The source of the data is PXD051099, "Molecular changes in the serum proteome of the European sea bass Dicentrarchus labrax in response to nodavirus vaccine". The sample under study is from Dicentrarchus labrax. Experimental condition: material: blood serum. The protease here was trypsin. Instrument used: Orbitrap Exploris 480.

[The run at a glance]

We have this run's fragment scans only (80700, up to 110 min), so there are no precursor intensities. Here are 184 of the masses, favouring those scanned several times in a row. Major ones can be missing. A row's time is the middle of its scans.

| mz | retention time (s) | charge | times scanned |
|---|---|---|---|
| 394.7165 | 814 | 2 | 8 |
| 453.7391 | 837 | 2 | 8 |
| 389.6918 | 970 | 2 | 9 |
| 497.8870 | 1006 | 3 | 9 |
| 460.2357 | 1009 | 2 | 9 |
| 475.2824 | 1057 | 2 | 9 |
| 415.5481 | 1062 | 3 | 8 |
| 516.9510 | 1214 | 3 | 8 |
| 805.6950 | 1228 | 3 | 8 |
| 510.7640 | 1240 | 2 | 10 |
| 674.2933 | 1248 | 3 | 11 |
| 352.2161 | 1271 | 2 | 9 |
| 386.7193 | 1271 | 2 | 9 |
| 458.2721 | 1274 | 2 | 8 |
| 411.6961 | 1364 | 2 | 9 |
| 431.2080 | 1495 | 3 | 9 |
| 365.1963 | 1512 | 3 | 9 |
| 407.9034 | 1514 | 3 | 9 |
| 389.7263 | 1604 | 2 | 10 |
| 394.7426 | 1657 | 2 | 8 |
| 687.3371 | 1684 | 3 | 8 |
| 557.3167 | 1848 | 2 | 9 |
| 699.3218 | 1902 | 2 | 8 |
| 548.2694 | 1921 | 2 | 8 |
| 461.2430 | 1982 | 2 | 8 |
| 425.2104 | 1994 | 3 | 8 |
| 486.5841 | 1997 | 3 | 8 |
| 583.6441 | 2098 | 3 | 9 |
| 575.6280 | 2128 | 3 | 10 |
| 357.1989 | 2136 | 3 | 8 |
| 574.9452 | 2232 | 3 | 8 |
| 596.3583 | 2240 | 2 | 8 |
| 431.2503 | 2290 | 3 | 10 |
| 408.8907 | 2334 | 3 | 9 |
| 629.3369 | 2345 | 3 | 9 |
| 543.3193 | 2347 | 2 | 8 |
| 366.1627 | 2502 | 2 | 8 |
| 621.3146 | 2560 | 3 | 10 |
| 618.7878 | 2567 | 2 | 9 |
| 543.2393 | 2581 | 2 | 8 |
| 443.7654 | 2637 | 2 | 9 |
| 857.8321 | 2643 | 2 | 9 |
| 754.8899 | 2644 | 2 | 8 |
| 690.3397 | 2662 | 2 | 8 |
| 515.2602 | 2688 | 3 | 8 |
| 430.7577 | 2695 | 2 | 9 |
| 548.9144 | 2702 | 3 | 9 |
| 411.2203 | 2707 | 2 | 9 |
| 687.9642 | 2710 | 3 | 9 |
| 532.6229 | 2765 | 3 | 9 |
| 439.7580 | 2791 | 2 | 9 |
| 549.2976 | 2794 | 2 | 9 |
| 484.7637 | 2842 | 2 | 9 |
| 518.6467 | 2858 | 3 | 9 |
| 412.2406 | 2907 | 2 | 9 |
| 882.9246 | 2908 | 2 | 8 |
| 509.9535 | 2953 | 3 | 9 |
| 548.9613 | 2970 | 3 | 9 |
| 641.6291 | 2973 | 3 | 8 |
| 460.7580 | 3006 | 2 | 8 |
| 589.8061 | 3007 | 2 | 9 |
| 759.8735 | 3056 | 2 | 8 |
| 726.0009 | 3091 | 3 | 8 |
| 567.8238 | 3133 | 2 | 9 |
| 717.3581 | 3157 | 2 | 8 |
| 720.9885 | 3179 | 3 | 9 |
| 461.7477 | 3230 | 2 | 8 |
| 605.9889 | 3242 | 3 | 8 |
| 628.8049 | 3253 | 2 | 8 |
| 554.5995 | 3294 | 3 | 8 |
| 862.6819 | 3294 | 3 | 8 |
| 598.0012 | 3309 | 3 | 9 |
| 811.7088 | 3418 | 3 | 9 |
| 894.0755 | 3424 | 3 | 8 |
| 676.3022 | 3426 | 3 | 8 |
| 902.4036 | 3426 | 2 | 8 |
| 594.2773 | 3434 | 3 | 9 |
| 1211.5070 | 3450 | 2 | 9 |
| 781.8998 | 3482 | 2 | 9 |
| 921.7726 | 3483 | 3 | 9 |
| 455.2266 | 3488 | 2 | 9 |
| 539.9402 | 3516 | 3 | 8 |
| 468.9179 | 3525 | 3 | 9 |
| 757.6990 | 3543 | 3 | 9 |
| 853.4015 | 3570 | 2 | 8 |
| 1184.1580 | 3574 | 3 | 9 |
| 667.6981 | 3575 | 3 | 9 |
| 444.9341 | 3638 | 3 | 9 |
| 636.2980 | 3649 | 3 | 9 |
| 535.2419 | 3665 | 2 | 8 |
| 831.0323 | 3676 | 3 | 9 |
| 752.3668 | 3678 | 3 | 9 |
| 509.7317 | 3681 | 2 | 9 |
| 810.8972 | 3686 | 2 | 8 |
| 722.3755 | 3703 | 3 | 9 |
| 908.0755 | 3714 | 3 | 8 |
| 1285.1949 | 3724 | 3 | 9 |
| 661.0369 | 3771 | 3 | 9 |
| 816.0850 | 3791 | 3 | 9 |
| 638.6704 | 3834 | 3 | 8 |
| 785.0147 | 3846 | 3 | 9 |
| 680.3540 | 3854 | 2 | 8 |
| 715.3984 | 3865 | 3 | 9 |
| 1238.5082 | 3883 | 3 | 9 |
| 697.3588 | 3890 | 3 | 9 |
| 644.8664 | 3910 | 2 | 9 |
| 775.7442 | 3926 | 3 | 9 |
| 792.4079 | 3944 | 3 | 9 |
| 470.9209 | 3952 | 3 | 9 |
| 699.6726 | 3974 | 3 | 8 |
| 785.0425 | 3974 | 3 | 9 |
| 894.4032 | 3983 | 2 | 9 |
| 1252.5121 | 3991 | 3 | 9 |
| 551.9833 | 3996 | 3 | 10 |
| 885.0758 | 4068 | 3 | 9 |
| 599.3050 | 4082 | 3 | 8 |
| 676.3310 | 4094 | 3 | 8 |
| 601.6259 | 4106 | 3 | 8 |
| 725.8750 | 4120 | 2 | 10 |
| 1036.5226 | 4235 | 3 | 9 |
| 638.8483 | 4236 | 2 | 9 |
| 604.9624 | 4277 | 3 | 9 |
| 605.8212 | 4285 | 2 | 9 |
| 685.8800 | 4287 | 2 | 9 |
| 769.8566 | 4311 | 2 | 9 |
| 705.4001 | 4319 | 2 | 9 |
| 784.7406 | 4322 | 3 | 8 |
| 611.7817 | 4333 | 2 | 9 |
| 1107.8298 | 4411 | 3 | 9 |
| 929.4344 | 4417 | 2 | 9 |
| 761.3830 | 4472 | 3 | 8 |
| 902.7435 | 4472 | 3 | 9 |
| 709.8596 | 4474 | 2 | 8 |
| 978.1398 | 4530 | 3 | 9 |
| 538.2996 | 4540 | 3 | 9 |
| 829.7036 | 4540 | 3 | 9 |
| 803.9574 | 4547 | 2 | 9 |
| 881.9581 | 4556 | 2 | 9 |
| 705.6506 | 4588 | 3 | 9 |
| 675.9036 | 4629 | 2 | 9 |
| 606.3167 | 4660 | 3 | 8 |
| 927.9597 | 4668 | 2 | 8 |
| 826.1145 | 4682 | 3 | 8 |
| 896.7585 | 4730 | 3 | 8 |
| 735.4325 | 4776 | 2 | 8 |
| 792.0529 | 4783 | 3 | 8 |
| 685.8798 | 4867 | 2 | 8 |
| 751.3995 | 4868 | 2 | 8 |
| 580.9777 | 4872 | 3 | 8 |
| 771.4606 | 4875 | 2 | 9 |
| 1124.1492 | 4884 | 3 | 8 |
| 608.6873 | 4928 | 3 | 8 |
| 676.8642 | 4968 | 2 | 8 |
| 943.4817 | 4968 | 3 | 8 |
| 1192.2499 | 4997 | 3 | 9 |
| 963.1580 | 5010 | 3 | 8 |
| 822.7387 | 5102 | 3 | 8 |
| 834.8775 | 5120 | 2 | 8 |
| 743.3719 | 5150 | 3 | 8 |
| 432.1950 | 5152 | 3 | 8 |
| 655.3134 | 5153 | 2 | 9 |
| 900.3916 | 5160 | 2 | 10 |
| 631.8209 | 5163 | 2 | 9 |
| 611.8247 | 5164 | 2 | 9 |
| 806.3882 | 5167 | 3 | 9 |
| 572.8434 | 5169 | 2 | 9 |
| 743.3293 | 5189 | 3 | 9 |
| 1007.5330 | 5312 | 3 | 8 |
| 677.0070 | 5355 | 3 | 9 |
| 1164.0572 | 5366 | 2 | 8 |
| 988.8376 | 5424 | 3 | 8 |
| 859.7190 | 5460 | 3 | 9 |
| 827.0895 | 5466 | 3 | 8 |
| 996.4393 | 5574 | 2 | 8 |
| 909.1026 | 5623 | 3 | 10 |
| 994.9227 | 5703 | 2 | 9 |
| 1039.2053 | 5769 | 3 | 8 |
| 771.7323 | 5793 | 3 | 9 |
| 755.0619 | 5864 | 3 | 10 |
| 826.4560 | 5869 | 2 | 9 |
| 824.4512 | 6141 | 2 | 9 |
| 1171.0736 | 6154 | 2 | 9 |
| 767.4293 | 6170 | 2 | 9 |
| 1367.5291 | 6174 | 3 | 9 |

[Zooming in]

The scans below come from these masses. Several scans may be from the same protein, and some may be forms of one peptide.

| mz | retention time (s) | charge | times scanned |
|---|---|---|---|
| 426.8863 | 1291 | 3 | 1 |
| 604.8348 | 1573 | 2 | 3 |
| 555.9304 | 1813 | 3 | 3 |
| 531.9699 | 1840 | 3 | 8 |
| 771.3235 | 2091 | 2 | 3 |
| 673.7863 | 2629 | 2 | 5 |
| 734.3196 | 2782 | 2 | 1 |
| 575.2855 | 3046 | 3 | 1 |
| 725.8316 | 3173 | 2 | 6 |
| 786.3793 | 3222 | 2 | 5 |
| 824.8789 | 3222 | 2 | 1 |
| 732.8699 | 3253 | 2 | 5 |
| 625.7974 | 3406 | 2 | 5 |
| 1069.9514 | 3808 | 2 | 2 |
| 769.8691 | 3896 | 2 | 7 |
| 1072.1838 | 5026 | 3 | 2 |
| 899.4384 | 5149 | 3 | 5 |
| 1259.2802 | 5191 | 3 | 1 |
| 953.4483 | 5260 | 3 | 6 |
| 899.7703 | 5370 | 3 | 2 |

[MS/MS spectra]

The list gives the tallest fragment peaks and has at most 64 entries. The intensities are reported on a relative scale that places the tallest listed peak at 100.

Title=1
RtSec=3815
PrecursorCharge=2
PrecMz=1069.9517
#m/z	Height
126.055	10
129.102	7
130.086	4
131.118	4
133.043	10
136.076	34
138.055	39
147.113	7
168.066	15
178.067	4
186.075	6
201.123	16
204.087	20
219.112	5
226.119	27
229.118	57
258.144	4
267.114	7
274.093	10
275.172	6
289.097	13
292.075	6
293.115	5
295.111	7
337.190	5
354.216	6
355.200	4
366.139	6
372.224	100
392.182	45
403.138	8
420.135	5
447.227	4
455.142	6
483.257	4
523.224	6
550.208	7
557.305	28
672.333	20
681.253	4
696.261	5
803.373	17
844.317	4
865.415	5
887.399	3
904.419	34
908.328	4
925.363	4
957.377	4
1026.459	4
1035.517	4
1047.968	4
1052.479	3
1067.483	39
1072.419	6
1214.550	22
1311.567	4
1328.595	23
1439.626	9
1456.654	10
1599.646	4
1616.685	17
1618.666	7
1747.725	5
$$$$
Top candidate: VEYMC(+57.02)QNFYTMDGQPQK, near certain
From: Sushi domain-containing protein (A0A8C4NNZ1)
Ion assignments: y3 (372.224), b2 (229.118), b3 (392.182), y9 (1067.483), y8 (904.419), Imm-Y (136.076), y5 (557.305), internal QP (226.119), y11 (1328.595), y10 (1214.550), y6 (672.333), y7 (803.373), y13 (1616.685), a2 (201.123), internal C(+57.02)Q (289.097), y12 (1456.654), Imm-C(cam) (133.043), y12-NH3 (1439.626), internal C(+57.02)QN (403.138), internal YM-CO (267.114), y1-H2O (129.102), y1 (147.113), internal C(+57.02)QNF (550.208), internal YM (295.111), internal YMC(+57.02) (455.142), b8 (1072.419), b4 (523.224), y2 (275.172), y3-H2O (354.216), y14 (1747.725), internal EY (293.115), internal MC(+57.02)Q (420.135), y11-NH3 (1311.567), y3-NH3 (355.200), y13-NH3 (1599.646), b7-NH3 (908.328), y2-NH3 (258.144), y1-NH3 (130.086), y4-NH3 (483.257), b7 (925.363), y8-NH3 (887.399)

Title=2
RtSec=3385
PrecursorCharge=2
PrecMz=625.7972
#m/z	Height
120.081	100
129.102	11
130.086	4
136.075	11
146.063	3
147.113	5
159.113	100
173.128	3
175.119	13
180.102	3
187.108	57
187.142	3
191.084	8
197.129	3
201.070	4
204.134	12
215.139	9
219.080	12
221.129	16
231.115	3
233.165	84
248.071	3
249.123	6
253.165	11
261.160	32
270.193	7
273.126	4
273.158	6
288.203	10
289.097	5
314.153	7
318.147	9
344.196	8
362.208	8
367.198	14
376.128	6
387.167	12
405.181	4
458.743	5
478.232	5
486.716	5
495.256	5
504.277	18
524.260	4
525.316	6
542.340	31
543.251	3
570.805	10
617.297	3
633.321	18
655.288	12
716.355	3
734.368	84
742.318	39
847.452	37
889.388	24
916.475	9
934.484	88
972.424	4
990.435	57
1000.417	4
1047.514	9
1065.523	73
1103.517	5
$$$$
Top candidate: FLTFSC(+57.02)QYGK, near certain
From: Sushi domain-containing protein (A0A8C4NNZ1)
Ion assignments: Imm-F (120.081), a2 (233.165), y8 (990.435), y2-NH3 (187.108), y6 (742.318), b2 (261.160), y7 (889.388), internal TF-CO (221.129), y3 (367.198), y2 (204.134), y5 (655.288), Imm-Y (136.075), y1-H2O (129.102), internal LT (215.139), b3-H2O (344.196), b3 (362.208), internal TF (249.123), internal SC(+57.02)Q (376.128), y4 (495.256), y1 (147.113), internal C(+57.02)Q (289.097), y4-NH3 (478.232), y8-H2O++ (486.716), y9 (1103.517), y8-H2O (972.424), y1-NH3 (130.086), internal LT-H2O (197.129), internal LT-CO (187.142), internal TF-H2O (231.115), internal SC(+57.02) (248.071)
Probably mixed in: SVMSLTESELR, charge 2, m/z 626.32; its peaks: y1 (175.119), y2 (288.203), b3 (318.147), b4 (405.181), y4 (504.277), y5 (633.321), y6 (734.368), y7 (847.452), y8 (934.484), y9 (1065.523)

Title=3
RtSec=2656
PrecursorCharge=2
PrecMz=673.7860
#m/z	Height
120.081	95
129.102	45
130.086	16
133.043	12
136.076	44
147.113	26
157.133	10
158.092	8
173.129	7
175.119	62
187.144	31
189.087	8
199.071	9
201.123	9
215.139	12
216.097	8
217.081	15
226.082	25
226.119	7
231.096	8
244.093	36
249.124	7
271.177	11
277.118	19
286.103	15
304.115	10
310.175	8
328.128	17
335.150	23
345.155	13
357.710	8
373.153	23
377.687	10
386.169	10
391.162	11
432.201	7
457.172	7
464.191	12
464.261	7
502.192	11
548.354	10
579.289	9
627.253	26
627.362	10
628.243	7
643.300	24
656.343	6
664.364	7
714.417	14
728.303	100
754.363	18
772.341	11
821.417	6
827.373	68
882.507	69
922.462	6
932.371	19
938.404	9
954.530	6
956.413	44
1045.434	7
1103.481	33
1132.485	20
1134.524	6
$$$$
Top candidate: ENFEVTYEC(+57.02)R, near certain
From: Sushi domain-containing protein (A0A8C4NNZ1)
Ion assignments: y5 (728.303), Imm-F (120.081), y6 (827.373), y1 (175.119), y7 (956.413), Imm-Y (136.076), b2 (244.093), y8 (1103.481), y4 (627.253), b2-H2O (226.082), y2 (335.150), b3-H2O (373.153), internal FE (277.118), Imm-C(cam) (133.043), y3 (464.191), b4-H2O (502.192), b3 (391.162), internal VT (201.123), y7-H2O (938.404), a2 (216.097), y1-NH3 (158.092), internal FE-CO (249.124), internal VT-CO (173.129)

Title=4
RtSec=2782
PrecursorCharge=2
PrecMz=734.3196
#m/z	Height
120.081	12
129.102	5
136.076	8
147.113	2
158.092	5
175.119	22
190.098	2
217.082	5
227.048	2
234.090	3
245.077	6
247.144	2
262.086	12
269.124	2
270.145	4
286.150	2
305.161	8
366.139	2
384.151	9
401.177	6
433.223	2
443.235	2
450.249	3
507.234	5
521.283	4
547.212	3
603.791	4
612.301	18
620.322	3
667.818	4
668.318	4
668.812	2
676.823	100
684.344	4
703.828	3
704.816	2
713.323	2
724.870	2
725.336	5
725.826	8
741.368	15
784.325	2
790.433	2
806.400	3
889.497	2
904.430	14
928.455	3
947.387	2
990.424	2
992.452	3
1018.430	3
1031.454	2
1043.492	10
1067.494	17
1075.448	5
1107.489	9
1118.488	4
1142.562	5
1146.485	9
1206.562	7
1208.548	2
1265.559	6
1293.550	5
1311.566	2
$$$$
Top candidate: TC(+57.02)VN(+0.98)GEWIGQM(+15.99)R, near certain
From: Sushi domain-containing protein (A0A8C4NNZ1)
Ion assignments: y1 (175.119), b2 (262.086), y9-CH4SO (1043.492), y9 (1107.489), b10 (1146.485), y10 (1206.562), y4 (507.234), y1-NH3 (158.092), y10-CH4SO (1142.562), b11 (1293.550), a10 (1118.488), y10++ (603.791), y5 (620.322), y8 (992.452), y6 (806.400), a2 (234.090), b9 (1018.430), y4-CH4SO (443.235)

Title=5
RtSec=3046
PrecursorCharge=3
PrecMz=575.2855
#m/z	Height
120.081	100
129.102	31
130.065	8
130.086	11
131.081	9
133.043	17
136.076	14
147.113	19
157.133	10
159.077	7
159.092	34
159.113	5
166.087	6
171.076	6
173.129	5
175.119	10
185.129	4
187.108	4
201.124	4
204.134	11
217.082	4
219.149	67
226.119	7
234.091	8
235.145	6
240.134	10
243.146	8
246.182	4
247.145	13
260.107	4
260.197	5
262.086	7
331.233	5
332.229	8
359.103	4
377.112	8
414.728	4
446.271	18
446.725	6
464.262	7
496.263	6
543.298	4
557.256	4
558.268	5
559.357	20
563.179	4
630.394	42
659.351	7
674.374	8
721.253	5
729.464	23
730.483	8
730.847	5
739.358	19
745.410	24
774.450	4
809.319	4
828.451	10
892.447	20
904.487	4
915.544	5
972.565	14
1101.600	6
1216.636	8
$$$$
Top candidate: FVC(+57.02)TDEGWVALNKGK, near certain
From: Sushi domain-containing protein (A0A8C4NNZ1)
Ion assignments: Imm-F (120.081), a2 (219.149), y6 (630.394), Imm-W (159.092), y1-H2O (129.102), y7 (729.464), y5 (559.357), y13++ (739.358), y1 (147.113), y4 (446.271), Imm-C(cam) (133.043), y9 (972.565), b2 (247.145), y1-NH3 (130.086), y2 (204.134), internal AL-CO (157.133), y3 (332.229), y11 (1216.636), internal C(+57.02)TD (377.112), internal NK (243.146), internal C(+57.02)T-CO (234.091), internal C(+57.02)T (262.086), y12++ (659.351), y10 (1101.600), y8 (915.544), y13-NH3++ (730.847), internal TD (217.082), internal C(+57.02)TD-H2O (359.103), b7 (809.319), y2-NH3 (187.108), internal AL (185.129), internal VC(+57.02) (260.107)
Probably mixed in: ASVM(+15.99)ADIDALK, charge 2, m/z 575.29; its peaks: b2 (159.077), y2 (260.197), y3 (331.233), y6 (674.374), y7 (745.410), y8 (892.447)

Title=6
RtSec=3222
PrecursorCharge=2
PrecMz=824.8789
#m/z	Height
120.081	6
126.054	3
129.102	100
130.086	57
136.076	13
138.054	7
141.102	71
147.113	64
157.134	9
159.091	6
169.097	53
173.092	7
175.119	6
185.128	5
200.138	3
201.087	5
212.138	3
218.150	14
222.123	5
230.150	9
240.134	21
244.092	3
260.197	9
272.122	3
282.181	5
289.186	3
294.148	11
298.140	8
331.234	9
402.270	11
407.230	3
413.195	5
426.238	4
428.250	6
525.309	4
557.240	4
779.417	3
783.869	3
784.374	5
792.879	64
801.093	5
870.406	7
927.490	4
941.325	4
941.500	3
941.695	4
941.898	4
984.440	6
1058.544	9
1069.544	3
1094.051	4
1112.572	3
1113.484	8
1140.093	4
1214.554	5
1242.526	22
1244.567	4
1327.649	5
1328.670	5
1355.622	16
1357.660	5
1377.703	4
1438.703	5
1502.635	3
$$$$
Top candidate: C(+39.99)LRPC(+57.02)TVNEELM(+15.99)K, likely
From: Sushi domain-containing protein (A0A8C4NNZ1), if the peptide is right
Ion assignments: y1-H2O (129.102), precursor-CH4SO++ (792.879), y1 (147.113), y1-NH3 (130.086), b10 (1242.526), b11 (1355.622), y2 (294.148), y2-CH4SO (230.150), b9 (1113.484), b7 (870.406), b8 (984.440), b3 (413.195), y11-CH4SO (1328.670), b9++ (557.240), y3 (407.230), b12 (1502.635)

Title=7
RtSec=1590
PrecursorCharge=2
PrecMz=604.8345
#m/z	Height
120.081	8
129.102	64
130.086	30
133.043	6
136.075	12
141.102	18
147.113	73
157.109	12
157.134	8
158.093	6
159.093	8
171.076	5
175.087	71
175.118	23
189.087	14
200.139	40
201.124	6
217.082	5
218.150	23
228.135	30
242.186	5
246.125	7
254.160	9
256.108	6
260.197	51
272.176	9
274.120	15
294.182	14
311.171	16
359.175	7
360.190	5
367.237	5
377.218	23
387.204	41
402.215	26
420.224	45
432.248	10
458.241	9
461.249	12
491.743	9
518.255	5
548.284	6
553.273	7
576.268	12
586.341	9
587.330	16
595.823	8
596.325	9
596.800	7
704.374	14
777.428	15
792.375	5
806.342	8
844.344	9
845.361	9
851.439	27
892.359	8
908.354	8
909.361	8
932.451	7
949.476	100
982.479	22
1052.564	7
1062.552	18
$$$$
Top candidate: RPPPLTDGDIK, near certain
From: Sushi domain-containing protein (A0A8C4NNZ1)
Ion assignments: b9 (949.476), y1 (147.113), y1-H2O (129.102), y2 (260.197), y1-NH3 (130.086), b10 (1062.552), b7 (777.428), y4 (432.248), b5-H2O++ (272.176), b2 (254.160), precursor-NH3++ (596.325), y10 (1052.564), b9-NH3 (932.451), y2-H2O (242.186)
Probably mixed in: NLMFKDSAQR, charge 2, m/z 605.31; its peaks: y1 (175.118), b2 (228.135), b3 (359.175), y4 (461.249), y6 (704.374), y7 (851.439), y8 (982.479)

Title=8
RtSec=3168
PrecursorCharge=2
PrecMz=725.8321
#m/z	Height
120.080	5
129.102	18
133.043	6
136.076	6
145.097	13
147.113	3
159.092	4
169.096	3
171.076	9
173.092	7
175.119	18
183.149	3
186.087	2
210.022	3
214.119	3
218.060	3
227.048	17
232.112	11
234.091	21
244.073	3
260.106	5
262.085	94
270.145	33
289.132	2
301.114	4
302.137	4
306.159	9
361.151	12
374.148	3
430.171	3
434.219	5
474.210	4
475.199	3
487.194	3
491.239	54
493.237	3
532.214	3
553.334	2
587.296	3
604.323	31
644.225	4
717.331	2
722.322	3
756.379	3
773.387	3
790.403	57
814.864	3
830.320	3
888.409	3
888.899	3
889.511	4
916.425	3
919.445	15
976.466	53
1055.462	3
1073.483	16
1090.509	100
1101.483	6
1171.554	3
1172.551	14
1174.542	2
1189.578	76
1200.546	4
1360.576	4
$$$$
Relative to scan 4, this peptide measures about 16.98 Da lighter. Recurring here: that scan's b2 and y1. Shifted by that mass: that scan's y9 to 1090.509, y10 to 1189.578.
Top candidate: TC(+57.02)VNGEWIGQMR, near certain
From: Sushi domain-containing protein (A0A8C4NNZ1)
Ion assignments: y9 (1090.509), b2 (262.085), y10 (1189.578), y6 (790.403), y4 (491.239), y8 (976.466), y5 (604.323), a2 (234.091), y1 (175.119), y9-NH3 (1073.483), y7 (919.445), y10-NH3 (1172.551), b3 (361.151), internal C(+57.02)V-CO (232.112), y2 (306.159), Imm-C(cam) (133.043), internal C(+57.02)V (260.106), y3 (434.219), y4-NH3 (474.210), Imm-W (159.092), internal NGE (301.114), internal C(+57.02)VN (374.148), b4 (475.199), b7-NH3 (830.320), b5 (532.214), b2-H2O (244.073), y5-NH3 (587.296), internal NGEW (487.194), internal VN (214.119), y2-NH3 (289.132), internal GQ (186.087)

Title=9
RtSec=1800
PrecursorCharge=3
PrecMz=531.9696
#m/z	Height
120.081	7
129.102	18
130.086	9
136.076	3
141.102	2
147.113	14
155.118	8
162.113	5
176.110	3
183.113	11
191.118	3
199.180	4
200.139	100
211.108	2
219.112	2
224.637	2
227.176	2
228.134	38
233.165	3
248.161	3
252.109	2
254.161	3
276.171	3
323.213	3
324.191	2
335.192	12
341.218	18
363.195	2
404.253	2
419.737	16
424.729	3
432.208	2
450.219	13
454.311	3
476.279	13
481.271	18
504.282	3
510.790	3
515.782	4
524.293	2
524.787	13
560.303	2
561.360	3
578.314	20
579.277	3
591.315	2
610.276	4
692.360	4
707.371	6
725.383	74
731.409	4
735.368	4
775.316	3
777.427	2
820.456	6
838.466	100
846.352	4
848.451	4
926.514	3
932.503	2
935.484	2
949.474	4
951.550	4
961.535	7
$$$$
Compared with scan 7, this peptide measures about 385.23 Da heavier. Shared peaks include scan 7's b2, b7, b9 and y1.
Top candidate: RPPPLTDGDIKGSLK, very likely
From: Sushi domain-containing protein (A0A8C4NNZ1)
Ion assignments: y1-H2O (129.102), y1 (147.113), y1-NH3 (130.086), b9 (949.474), b2 (254.161), y6++ (323.213), b3++ (176.110), b4++ (224.637), y9 (932.503), y4 (404.253), b7 (777.427)

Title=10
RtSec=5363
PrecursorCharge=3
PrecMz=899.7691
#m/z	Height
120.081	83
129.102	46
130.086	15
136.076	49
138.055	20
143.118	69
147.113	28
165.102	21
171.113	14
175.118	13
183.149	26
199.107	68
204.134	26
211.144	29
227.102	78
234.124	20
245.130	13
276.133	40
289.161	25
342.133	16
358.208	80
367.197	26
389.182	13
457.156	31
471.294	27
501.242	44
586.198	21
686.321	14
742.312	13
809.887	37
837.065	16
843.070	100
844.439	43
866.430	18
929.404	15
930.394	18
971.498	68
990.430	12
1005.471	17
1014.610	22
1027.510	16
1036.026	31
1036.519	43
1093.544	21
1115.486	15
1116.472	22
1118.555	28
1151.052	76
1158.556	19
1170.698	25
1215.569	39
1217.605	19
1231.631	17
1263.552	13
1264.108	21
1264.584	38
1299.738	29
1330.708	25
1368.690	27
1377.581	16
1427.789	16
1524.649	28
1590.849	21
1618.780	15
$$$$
Against scan 2, the neutral mass is about 1446.71 Da heavier. The peaks in common include that scan's y1, y2, y3, y6 and y8.
Top candidate: GLPEN(+0.98)DEPILPDRFLTFSC(+57.02)QYGK, near certain
From: Sushi domain-containing protein (A0A8C4NNZ1)
Ion assignments: y21+++ (843.070), Imm-F (120.081), y19++ (1151.052), a2 (143.118), y16++ (971.498), Imm-Y (136.076), y1-H2O (129.102), y17++ isotope (1036.519), y20++ (1215.569), y13++ (809.887), internal PEN(+0.98)D (457.156), y17++ (1036.026), y1 (147.113), y2 (204.134), y3 (367.197), y18++ (1093.544), internal PEN(+0.98)DE (586.198), b11-H2O (1158.556), y14++ (866.430), y17-NH3++ (1027.510), y13 (1618.780), y1-NH3 (130.086), b2 (171.113), y6 (742.312), y8 (990.430)

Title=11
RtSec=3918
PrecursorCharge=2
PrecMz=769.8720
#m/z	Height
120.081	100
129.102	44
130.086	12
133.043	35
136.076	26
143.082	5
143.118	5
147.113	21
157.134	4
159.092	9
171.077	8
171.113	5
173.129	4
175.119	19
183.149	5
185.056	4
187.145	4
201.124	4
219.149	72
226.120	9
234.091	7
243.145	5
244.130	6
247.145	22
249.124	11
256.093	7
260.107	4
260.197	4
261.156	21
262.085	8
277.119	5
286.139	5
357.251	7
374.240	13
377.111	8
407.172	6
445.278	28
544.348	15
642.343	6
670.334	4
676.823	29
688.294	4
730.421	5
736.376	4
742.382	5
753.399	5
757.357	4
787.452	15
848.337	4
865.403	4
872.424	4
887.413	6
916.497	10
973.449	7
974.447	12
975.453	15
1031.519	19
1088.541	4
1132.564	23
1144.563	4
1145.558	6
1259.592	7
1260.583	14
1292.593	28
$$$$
Against scan 5, the neutral mass is about 185.11 Da lighter. Shared peaks include that scan's b2 and y1. Moved by the same mass: that scan's y6 to 445.278 (y4 here), y7 to 544.348 (y5 here), y8 to 730.421 (y6 here), y9 to 787.452 (y7 here), y10 to 916.497 (y8 here).
Top candidate: FVC(+57.02)TDEGWVALNK, near certain
From: Sushi domain-containing protein (A0A8C4NNZ1)
Ion assignments: Imm-F (120.081), a2 (219.149), y1-H2O (129.102), Imm-C(cam) (133.043), y4 (445.278), y11 (1292.593), y10 (1132.564), b2 (247.145), y2 (261.156), y1 (147.113), y9 (1031.519), y7 (787.452), y5 (544.348), b11-H2O (1260.583), y3 (374.240), y1-NH3 (130.086), y8 (916.497), Imm-W (159.092), internal C(+57.02)TD (377.111), internal C(+57.02)T (262.085), internal C(+57.02)T-CO (234.091), y2-NH3 (244.130), b3 (407.172), y6 (730.421), y2-H2O (243.145), internal VA (171.113), internal VA-CO (143.118), internal VC(+57.02) (260.107)

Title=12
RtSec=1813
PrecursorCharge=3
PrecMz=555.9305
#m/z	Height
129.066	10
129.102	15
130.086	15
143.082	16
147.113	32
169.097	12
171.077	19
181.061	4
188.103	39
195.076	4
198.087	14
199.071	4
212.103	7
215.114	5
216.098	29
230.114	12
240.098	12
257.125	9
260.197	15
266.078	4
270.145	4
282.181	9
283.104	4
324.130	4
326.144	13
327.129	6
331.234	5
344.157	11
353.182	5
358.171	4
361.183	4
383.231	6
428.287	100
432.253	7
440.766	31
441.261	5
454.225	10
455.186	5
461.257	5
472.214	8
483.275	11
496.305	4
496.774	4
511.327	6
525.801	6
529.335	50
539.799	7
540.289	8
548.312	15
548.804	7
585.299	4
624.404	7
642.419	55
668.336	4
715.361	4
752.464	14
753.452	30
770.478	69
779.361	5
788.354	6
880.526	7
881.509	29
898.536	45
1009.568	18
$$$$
Top candidate: C(+57.02)LRPC(+57.02)TVNEELM(+15.99)K, very likely
From: Sushi domain-containing protein (A0A8C4NNZ1)
Ion assignments: y1 (147.113), y1-H2O (129.102), y1-NH3 (130.086), b5++ (344.157), b6 (788.354), y6 (779.361), y6-CH4SO (715.361)

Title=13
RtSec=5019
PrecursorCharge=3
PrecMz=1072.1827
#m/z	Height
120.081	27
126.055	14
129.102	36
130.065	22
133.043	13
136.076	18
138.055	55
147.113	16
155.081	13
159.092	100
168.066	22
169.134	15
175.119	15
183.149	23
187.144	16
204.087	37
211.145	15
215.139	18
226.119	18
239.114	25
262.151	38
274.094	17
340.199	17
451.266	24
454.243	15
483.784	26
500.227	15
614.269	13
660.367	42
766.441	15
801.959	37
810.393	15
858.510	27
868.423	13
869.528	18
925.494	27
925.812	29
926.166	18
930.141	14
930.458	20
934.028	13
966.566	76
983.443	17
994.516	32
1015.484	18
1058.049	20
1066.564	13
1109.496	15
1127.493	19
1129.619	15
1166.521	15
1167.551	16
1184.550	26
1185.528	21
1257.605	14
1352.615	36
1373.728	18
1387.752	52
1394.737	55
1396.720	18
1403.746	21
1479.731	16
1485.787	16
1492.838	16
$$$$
Top candidate: LDKWSNHLPIC(+57.02)DPFSC(+57.02)DYPPADGGLIVK, toss-up
From: Sushi domain-containing protein (A0A8C4NNZ1), if the peptide is right
Ion assignments: Imm-W (159.092), y10 (966.566), y1-H2O (129.102), b8 (994.516), Imm-F (120.081), y10++ (483.784), Imm-Y (136.076), y1 (147.113), y21++ (1167.551), b12 (1479.731), y11 (1129.619), y16++ (868.423), Imm-C(cam) (133.043)

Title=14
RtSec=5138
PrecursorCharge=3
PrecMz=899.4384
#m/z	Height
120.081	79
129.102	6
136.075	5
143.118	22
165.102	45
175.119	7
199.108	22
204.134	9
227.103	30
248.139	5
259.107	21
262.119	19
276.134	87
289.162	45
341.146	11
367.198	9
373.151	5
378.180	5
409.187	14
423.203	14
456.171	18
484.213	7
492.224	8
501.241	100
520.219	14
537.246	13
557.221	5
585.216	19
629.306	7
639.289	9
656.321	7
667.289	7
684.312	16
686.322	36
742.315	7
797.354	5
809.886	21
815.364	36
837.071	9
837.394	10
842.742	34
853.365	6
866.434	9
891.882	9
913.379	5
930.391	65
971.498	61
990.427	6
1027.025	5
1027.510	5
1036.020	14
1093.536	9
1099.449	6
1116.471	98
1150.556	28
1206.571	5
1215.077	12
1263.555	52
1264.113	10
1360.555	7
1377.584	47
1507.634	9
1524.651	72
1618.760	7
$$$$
Compared with scan 10, this peptide measures about 0.99 Da lighter. The peaks in common include that scan's y6, y8, y13, y13++, y14++, y16++, y17++ and y18++. Shifted by that mass, divided by the ion's charge: scan 10's y19++ to 1150.556, y20++ to 1215.077, y21+++ to 842.742.
Top candidate: GLPENDEPILPDRFLTFSC(+57.02)QYGK, near certain
From: Sushi domain-containing protein (A0A8C4NNZ1)
Ion assignments: Imm-F (120.081), y16++ (971.498), y21+++ (842.742), y19++ (1150.556), a2 (143.118), y13++ (809.886), internal PENDE (585.216), internal PEND (456.171), y17++ (1036.020), y20++ (1215.077), internal PEN (341.146), y14++ (866.434), y3 (367.198), y18++ (1093.536), y2 (204.134), y13 (1618.760), y6 (742.315), y1-H2O (129.102), y8 (990.427), Imm-Y (136.075), y17-NH3++ (1027.510), y20-NH3++ (1206.571), y17-H2O++ (1027.025)
Probably mixed in: FQFNFWDEGQPDNR, charge 2, m/z 900.39; its peaks: y1 (175.119), b2 (276.134), y2 (289.162), b3 (423.203), y4 (501.241), b4 (537.246), b5 (684.312), y6 (686.322), y7 (815.364), y8 (930.391), y9 (1116.471), y11 (1377.584), y12 (1524.651)

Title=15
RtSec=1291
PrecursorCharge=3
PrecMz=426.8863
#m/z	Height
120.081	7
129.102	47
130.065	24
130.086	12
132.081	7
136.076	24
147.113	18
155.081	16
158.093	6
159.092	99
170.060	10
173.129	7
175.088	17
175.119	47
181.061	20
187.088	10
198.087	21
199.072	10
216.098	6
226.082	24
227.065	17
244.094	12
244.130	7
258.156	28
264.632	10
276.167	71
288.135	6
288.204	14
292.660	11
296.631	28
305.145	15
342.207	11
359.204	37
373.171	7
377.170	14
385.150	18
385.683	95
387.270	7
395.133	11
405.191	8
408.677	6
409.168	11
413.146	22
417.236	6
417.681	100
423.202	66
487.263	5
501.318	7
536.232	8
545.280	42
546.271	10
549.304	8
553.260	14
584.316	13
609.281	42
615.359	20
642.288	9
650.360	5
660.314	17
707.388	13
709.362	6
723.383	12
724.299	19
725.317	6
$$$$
Top candidate: KDEYQGGNVIR, very likely
From: Sushi domain-containing protein (A0A8C4NNZ1)
Ion assignments: y1 (175.119), Imm-Y (136.076), y6 (615.359), y2 (288.204), b3++ (187.088), b4 (536.232), y3 (387.270), y4 (501.318), b3 (373.171), b2 (244.130), y1-NH3 (158.093)

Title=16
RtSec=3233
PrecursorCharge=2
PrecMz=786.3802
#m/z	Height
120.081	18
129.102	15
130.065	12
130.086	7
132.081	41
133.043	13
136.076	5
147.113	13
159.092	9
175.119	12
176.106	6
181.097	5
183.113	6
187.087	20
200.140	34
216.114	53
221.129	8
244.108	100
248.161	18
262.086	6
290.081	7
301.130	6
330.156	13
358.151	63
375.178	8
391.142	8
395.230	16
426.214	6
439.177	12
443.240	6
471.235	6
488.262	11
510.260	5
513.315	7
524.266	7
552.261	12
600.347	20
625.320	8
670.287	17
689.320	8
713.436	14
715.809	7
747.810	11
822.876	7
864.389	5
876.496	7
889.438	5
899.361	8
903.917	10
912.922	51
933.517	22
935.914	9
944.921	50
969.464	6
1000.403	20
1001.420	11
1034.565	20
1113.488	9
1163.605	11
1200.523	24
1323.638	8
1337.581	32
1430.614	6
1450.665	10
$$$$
Top candidate: FTC(+57.02)ETGYISGPAIR, near certain
From: Sushi domain-containing protein (A0A8C4NNZ1)
Ion assignments: y9 (933.517), y10 (1034.565), y6 (600.347), Imm-F (120.081), y7 (713.436), Imm-C(cam) (133.043), y1 (175.119), y11 (1163.605), a2 (221.129), b3-H2O (391.142), y12 (1323.638), y5 (513.315), y8 (876.496), Imm-Y (136.076)

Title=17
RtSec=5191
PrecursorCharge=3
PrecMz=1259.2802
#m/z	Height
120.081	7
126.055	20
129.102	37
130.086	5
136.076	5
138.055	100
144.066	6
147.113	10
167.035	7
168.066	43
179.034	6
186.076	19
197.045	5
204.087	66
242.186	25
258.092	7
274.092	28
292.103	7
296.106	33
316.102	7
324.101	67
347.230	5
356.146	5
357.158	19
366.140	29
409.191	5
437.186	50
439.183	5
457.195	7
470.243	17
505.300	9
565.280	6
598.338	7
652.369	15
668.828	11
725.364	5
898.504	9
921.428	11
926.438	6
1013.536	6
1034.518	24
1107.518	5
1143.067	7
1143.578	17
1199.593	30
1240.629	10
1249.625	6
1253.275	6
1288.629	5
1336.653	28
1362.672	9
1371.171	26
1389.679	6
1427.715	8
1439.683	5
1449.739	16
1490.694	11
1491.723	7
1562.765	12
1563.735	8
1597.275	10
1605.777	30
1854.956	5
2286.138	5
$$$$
Top candidate: C(+57.02)YLKPC(+57.02)VLPEETPNGYYQIIHGEDFVFGTTVK with an M+1 precursor, near certain
From: Sushi domain-containing protein (A0A8C4NNZ1)
Ion assignments: b2 (324.101), b3 (437.186), y1-H2O (129.102), a2 (296.106), y11 (1199.593), y28++ (1605.777), y12 (1336.653), y24++ (1371.171), internal LK (242.186), b8 (1034.518), internal PC(+57.02)V (357.158), internal PC(+57.02)VL (470.243), y20++ isotope (1143.578), y13 (1449.739), y6 (652.369), y12++ (668.828), b12 (1490.694), b7 (921.428), y1 (147.113), y28-NH3++ (1597.275), y8 (898.504), y5 (505.300), y25++ (1427.715), y20++ (1143.067), internal PEET (457.195), internal PC(+57.02) (258.092), Imm-F (120.081), b4 (565.280), precursor-NH3+++ (1253.275), y9 (1013.536), y3 (347.230), Imm-Y (136.076), y13++ (725.364), b21++ (1288.629), a3 (409.191), y1-NH3 (130.086), internal PEE (356.146)

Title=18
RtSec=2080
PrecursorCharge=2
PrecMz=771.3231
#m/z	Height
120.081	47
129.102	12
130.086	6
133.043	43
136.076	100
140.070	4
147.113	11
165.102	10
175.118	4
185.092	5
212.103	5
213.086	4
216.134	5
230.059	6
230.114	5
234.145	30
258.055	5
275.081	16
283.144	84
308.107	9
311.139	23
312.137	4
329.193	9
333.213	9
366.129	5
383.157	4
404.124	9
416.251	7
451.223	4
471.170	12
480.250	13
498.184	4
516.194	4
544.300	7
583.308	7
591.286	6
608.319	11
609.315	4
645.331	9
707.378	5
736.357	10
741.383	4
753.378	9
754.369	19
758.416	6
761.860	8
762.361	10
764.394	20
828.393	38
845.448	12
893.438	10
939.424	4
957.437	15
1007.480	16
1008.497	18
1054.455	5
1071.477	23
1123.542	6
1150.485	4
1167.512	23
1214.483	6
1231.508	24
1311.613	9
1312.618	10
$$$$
Top candidate: YFC(+57.02)NEGYQM(+15.99)VSK, near certain
From: Sushi domain-containing protein (A0A8C4NNZ1)
Ion assignments: Imm-Y (136.076), a2 (283.144), Imm-F (120.081), Imm-C(cam) (133.043), y7 (828.393), y2 (234.145), y10 (1231.508), y9 (1071.477), b2 (311.139), y10-CH4SO (1167.512), y7-CH4SO (764.394), internal C(+57.02)N (275.081), y9-CH4SO (1007.480), y8 (957.437), y4 (480.250), b3 (471.170), y1-H2O (129.102), y1 (147.113), y8-CH4SO (893.438), internal C(+57.02)NE (404.124), internal FC(+57.02) (308.107), y3 (333.213), y4-CH4SO (416.251), y1-NH3 (130.086), y5-NH3 (591.286), y10-NH3 (1214.483), y6-CH4SO (707.378), y2-H2O (216.134), y9-NH3 (1054.455), y8-H2O (939.424)

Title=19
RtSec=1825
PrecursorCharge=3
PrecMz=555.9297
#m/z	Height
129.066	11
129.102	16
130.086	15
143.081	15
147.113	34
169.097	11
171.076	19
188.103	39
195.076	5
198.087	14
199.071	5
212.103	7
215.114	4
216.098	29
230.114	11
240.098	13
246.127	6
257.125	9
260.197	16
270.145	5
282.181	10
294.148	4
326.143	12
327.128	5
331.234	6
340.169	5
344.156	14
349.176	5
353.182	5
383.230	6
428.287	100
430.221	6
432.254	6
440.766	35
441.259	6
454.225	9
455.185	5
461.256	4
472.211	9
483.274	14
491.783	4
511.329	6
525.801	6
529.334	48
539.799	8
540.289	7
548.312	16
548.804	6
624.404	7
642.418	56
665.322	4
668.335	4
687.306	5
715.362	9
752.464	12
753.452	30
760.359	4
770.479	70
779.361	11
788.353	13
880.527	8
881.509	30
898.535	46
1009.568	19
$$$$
The same precursor as scan 12 and at about the same time. The peaks in common include that scan's b5++, b6, y1 and y6.
Top candidate: C(+57.02)LRPC(+57.02)TVNEELM(+15.99)K, very likely
From: Sushi domain-containing protein (A0A8C4NNZ1)
Ion assignments: y1 (147.113), y1-H2O (129.102), y1-NH3 (130.086), b5++ (344.156), b6 (788.353), y6 (779.361), y6-CH4SO (715.362), b3 (430.221), a2 (246.127), b5 (687.306), y2 (294.148), a6 (760.359), y5 (665.322)

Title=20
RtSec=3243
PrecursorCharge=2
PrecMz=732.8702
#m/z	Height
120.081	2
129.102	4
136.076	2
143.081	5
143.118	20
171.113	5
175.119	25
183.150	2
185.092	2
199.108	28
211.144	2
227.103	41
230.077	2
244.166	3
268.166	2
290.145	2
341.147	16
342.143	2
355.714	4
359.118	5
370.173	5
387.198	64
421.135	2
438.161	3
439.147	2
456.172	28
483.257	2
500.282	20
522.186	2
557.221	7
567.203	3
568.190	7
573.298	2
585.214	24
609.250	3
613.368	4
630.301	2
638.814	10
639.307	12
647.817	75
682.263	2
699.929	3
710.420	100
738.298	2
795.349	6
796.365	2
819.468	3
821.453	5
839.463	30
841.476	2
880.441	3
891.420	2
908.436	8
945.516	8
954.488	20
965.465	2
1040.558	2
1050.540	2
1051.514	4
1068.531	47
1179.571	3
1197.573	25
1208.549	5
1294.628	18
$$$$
Top candidate: GLPENDEPILPDR, near certain
From: Sushi domain-containing protein (A0A8C4NNZ1)
Ion assignments: y6 (710.420), y11++ (647.817), y3 (387.198), y9 (1068.531), internal PE (227.103), y7 (839.463), internal PE-CO (199.108), internal PEND (456.172), y10 (1197.573), y1 (175.119), internal PENDE (585.214), y8 (954.488), a2 (143.118), y4 (500.282), y11 (1294.628), internal PEN (341.147), y11-NH3++ (639.307), y11-H2O++ (638.814), b2 (171.113), y3-NH3 (370.173), y7-H2O (821.453), internal END (359.118), y5 (613.368), y9-NH3 (1051.514), y6++ (355.714), y10-H2O (1179.571), b6-NH3 (609.250), b3 (268.166), internal LP (211.144), y4-NH3 (483.257), b7-NH3 (738.298), y2 (290.145), b9 (965.465), internal ND (230.077), internal LP-CO (183.150)

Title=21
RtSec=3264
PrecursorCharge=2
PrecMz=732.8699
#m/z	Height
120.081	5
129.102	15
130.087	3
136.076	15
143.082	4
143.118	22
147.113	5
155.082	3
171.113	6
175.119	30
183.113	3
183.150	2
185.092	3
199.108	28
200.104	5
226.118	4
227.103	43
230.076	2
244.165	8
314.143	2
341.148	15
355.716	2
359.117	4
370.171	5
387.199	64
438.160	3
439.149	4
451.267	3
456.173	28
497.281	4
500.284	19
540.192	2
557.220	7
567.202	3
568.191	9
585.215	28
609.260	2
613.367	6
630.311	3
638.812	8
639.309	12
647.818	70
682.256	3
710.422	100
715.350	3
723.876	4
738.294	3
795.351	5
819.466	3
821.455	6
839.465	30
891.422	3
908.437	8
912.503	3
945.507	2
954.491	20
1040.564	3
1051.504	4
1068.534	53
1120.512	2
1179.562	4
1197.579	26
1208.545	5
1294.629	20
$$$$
Same precursor as scan 20 and at about the same time. The peaks in common include scan 20's y6, y6++, y7, y8, y9, y10, y11 and y11++.
Top candidate: GLPENDEPILPDR, near certain
From: Sushi domain-containing protein (A0A8C4NNZ1)
Ion assignments: y6 (710.422), y11++ (647.818), y3 (387.199), y9 (1068.534), internal PE (227.103), y1 (175.119), y7 (839.465), internal PENDE (585.215), internal PEND (456.173), internal PE-CO (199.108), y10 (1197.579), a2 (143.118), y8 (954.491), y11 (1294.629), y4 (500.284), internal PEN (341.148), y11-NH3++ (639.309), y11-H2O++ (638.812), y5 (613.367), y7-H2O (821.455), b2 (171.113), y3-NH3 (370.171), y9-NH3 (1051.504), y10-H2O (1179.562), b7-NH3 (738.294), y6++ (355.716), internal ND (230.076)

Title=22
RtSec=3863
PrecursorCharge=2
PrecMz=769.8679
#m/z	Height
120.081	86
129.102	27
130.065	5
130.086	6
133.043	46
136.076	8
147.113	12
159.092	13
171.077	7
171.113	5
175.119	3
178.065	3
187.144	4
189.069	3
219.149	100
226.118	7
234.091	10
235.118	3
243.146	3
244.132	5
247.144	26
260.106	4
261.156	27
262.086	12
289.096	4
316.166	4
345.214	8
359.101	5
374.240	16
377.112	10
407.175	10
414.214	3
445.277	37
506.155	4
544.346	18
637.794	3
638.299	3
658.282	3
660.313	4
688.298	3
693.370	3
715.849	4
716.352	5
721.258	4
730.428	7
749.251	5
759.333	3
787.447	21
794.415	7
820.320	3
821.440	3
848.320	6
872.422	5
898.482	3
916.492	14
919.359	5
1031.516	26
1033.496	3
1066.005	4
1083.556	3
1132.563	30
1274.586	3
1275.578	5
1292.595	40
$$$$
The same precursor as scan 11. The peaks in common include scan 11's y4, y5, y6, y7, y8, y9, y10 and y11.
Top candidate: FVC(+57.02)TDEGWVALNK, near certain
From: Sushi domain-containing protein (A0A8C4NNZ1)
Ion assignments: a2 (219.149), Imm-F (120.081), Imm-C(cam) (133.043), y11 (1292.595), y4 (445.277), y10 (1132.563), y2 (261.156), y1-H2O (129.102), y9 (1031.516), b2 (247.144), y7 (787.447), y5 (544.346), y3 (374.240), y8 (916.492), Imm-W (159.092), y1 (147.113), internal C(+57.02)T (262.086), internal C(+57.02)T-CO (234.091), internal C(+57.02)TD (377.112), b3 (407.175), y6 (730.428), y1-NH3 (130.086), y11-NH3 (1275.578), internal VA (171.113), y2-NH3 (244.132), internal C(+57.02)TD-H2O (359.101), internal C(+57.02)TDE (506.155), internal VC(+57.02) (260.106), y11-H2O++ isotope (638.299), y11-H2O++ (637.794), y11-H2O (1274.586), y8-H2O (898.482), internal GWVA (414.214), y2-H2O (243.146)

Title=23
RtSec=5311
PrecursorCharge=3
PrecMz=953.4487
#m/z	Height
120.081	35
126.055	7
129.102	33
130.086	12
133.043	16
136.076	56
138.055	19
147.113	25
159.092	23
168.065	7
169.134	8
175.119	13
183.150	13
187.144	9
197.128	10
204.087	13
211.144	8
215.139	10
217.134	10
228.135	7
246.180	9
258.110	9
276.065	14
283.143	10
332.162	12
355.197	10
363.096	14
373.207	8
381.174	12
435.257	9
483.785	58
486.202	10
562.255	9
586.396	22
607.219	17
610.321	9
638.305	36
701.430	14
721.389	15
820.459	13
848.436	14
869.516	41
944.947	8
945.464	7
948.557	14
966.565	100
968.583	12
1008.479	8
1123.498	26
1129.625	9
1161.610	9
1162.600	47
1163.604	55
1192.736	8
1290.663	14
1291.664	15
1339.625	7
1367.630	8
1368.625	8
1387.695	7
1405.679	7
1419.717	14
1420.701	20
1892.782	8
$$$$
Top candidate: WSNHLPIC(+57.02)DPFSC(+57.02)DYPPADGGLIVK, near certain
From: Sushi domain-containing protein (A0A8C4NNZ1)
Ion assignments: y10 (966.565), y10++ (483.785), Imm-Y (136.076), y9 (869.516), b5 (638.305), Imm-F (120.081), y1-H2O (129.102), b9 (1123.498), y1 (147.113), Imm-W (159.092), y6 (586.396), internal PFSC(+57.02)D (607.219), Imm-C(cam) (133.043), internal C(+57.02)D (276.065), internal SC(+57.02)D (363.096), y10-H2O (948.557), b7 (848.436), y7 (701.430), internal LP-CO (183.150), y1-NH3 (130.086), internal PFS (332.162), internal PIC(+57.02)D (486.202), y9++ (435.257), y11 (1129.625), y2 (246.180), b9++ (562.255), b11 isotope (1368.625), internal LP (211.144), b8 (1008.479), b11 (1367.630), b15 (1892.782), a11 (1339.625), internal GGL (228.135)

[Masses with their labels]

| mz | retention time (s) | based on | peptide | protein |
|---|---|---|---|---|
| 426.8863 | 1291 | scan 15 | KDEYQGGNVIR | Sushi domain-containing protein (A0A8C4NNZ1) |
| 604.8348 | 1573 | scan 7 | RPPPLTDGDIK | Sushi domain-containing protein (A0A8C4NNZ1) |
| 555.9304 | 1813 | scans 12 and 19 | C(+57.02)LRPC(+57.02)TVNEELM(+15.99)K | Sushi domain-containing protein (A0A8C4NNZ1) |
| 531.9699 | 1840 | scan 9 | RPPPLTDGDIKGSLK | Sushi domain-containing protein (A0A8C4NNZ1) |
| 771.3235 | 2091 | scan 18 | YFC(+57.02)NEGYQM(+15.99)VSK | Sushi domain-containing protein (A0A8C4NNZ1) |
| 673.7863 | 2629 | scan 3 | ENFEVTYEC(+57.02)R | Sushi domain-containing protein (A0A8C4NNZ1) |
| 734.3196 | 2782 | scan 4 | TC(+57.02)VN(+0.98)GEWIGQM(+15.99)R | Sushi domain-containing protein (A0A8C4NNZ1) |
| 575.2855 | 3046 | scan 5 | FVC(+57.02)TDEGWVALNKGK | Sushi domain-containing protein (A0A8C4NNZ1) |
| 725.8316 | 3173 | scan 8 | TC(+57.02)VNGEWIGQMR | Sushi domain-containing protein (A0A8C4NNZ1) |
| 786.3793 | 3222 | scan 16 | FTC(+57.02)ETGYISGPAIR | Sushi domain-containing protein (A0A8C4NNZ1) |
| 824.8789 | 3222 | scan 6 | C(+39.99)LRPC(+57.02)TVNEELM(+15.99)K (uncertain) | Sushi domain-containing protein (A0A8C4NNZ1), if the peptide is right |
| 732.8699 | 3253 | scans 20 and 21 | GLPENDEPILPDR | Sushi domain-containing protein (A0A8C4NNZ1) |
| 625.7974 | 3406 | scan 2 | FLTFSC(+57.02)QYGK | Sushi domain-containing protein (A0A8C4NNZ1) |
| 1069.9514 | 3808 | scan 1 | VEYMC(+57.02)QNFYTMDGQPQK | Sushi domain-containing protein (A0A8C4NNZ1) |
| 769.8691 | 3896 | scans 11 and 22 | FVC(+57.02)TDEGWVALNK | Sushi domain-containing protein (A0A8C4NNZ1) |
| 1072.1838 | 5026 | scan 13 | LDKWSNHLPIC(+57.02)DPFSC(+57.02)DYPPADGGLIVK (uncertain) | Sushi domain-containing protein (A0A8C4NNZ1), if the peptide is right |
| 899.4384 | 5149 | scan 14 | GLPENDEPILPDRFLTFSC(+57.02)QYGK | Sushi domain-containing protein (A0A8C4NNZ1) |
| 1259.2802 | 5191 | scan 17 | C(+57.02)YLKPC(+57.02)VLPEETPNGYYQIIHGEDFVFGTTVK with an M+1 precursor | Sushi domain-containing protein (A0A8C4NNZ1) |
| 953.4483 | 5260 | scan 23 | WSNHLPIC(+57.02)DPFSC(+57.02)DYPPADGGLIVK | Sushi domain-containing protein (A0A8C4NNZ1) |
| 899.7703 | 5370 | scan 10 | GLPEN(+0.98)DEPILPDRFLTFSC(+57.02)QYGK | Sushi domain-containing protein (A0A8C4NNZ1) |

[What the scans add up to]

- Scans 1, 2, 3, 4, 5, 7, 8, 9, 10, 11, 12, 14, 15, 16, 17, 18, 19, 20, 21, 22 and 23: 16 peptides of Sushi domain-containing protein (A0A8C4NNZ1). These scans cover residues 694-703, 771-854, 865-912, 1012-1026 and 1035-1076 of its 1129 residues. Scans 6 and 13 may belong here too.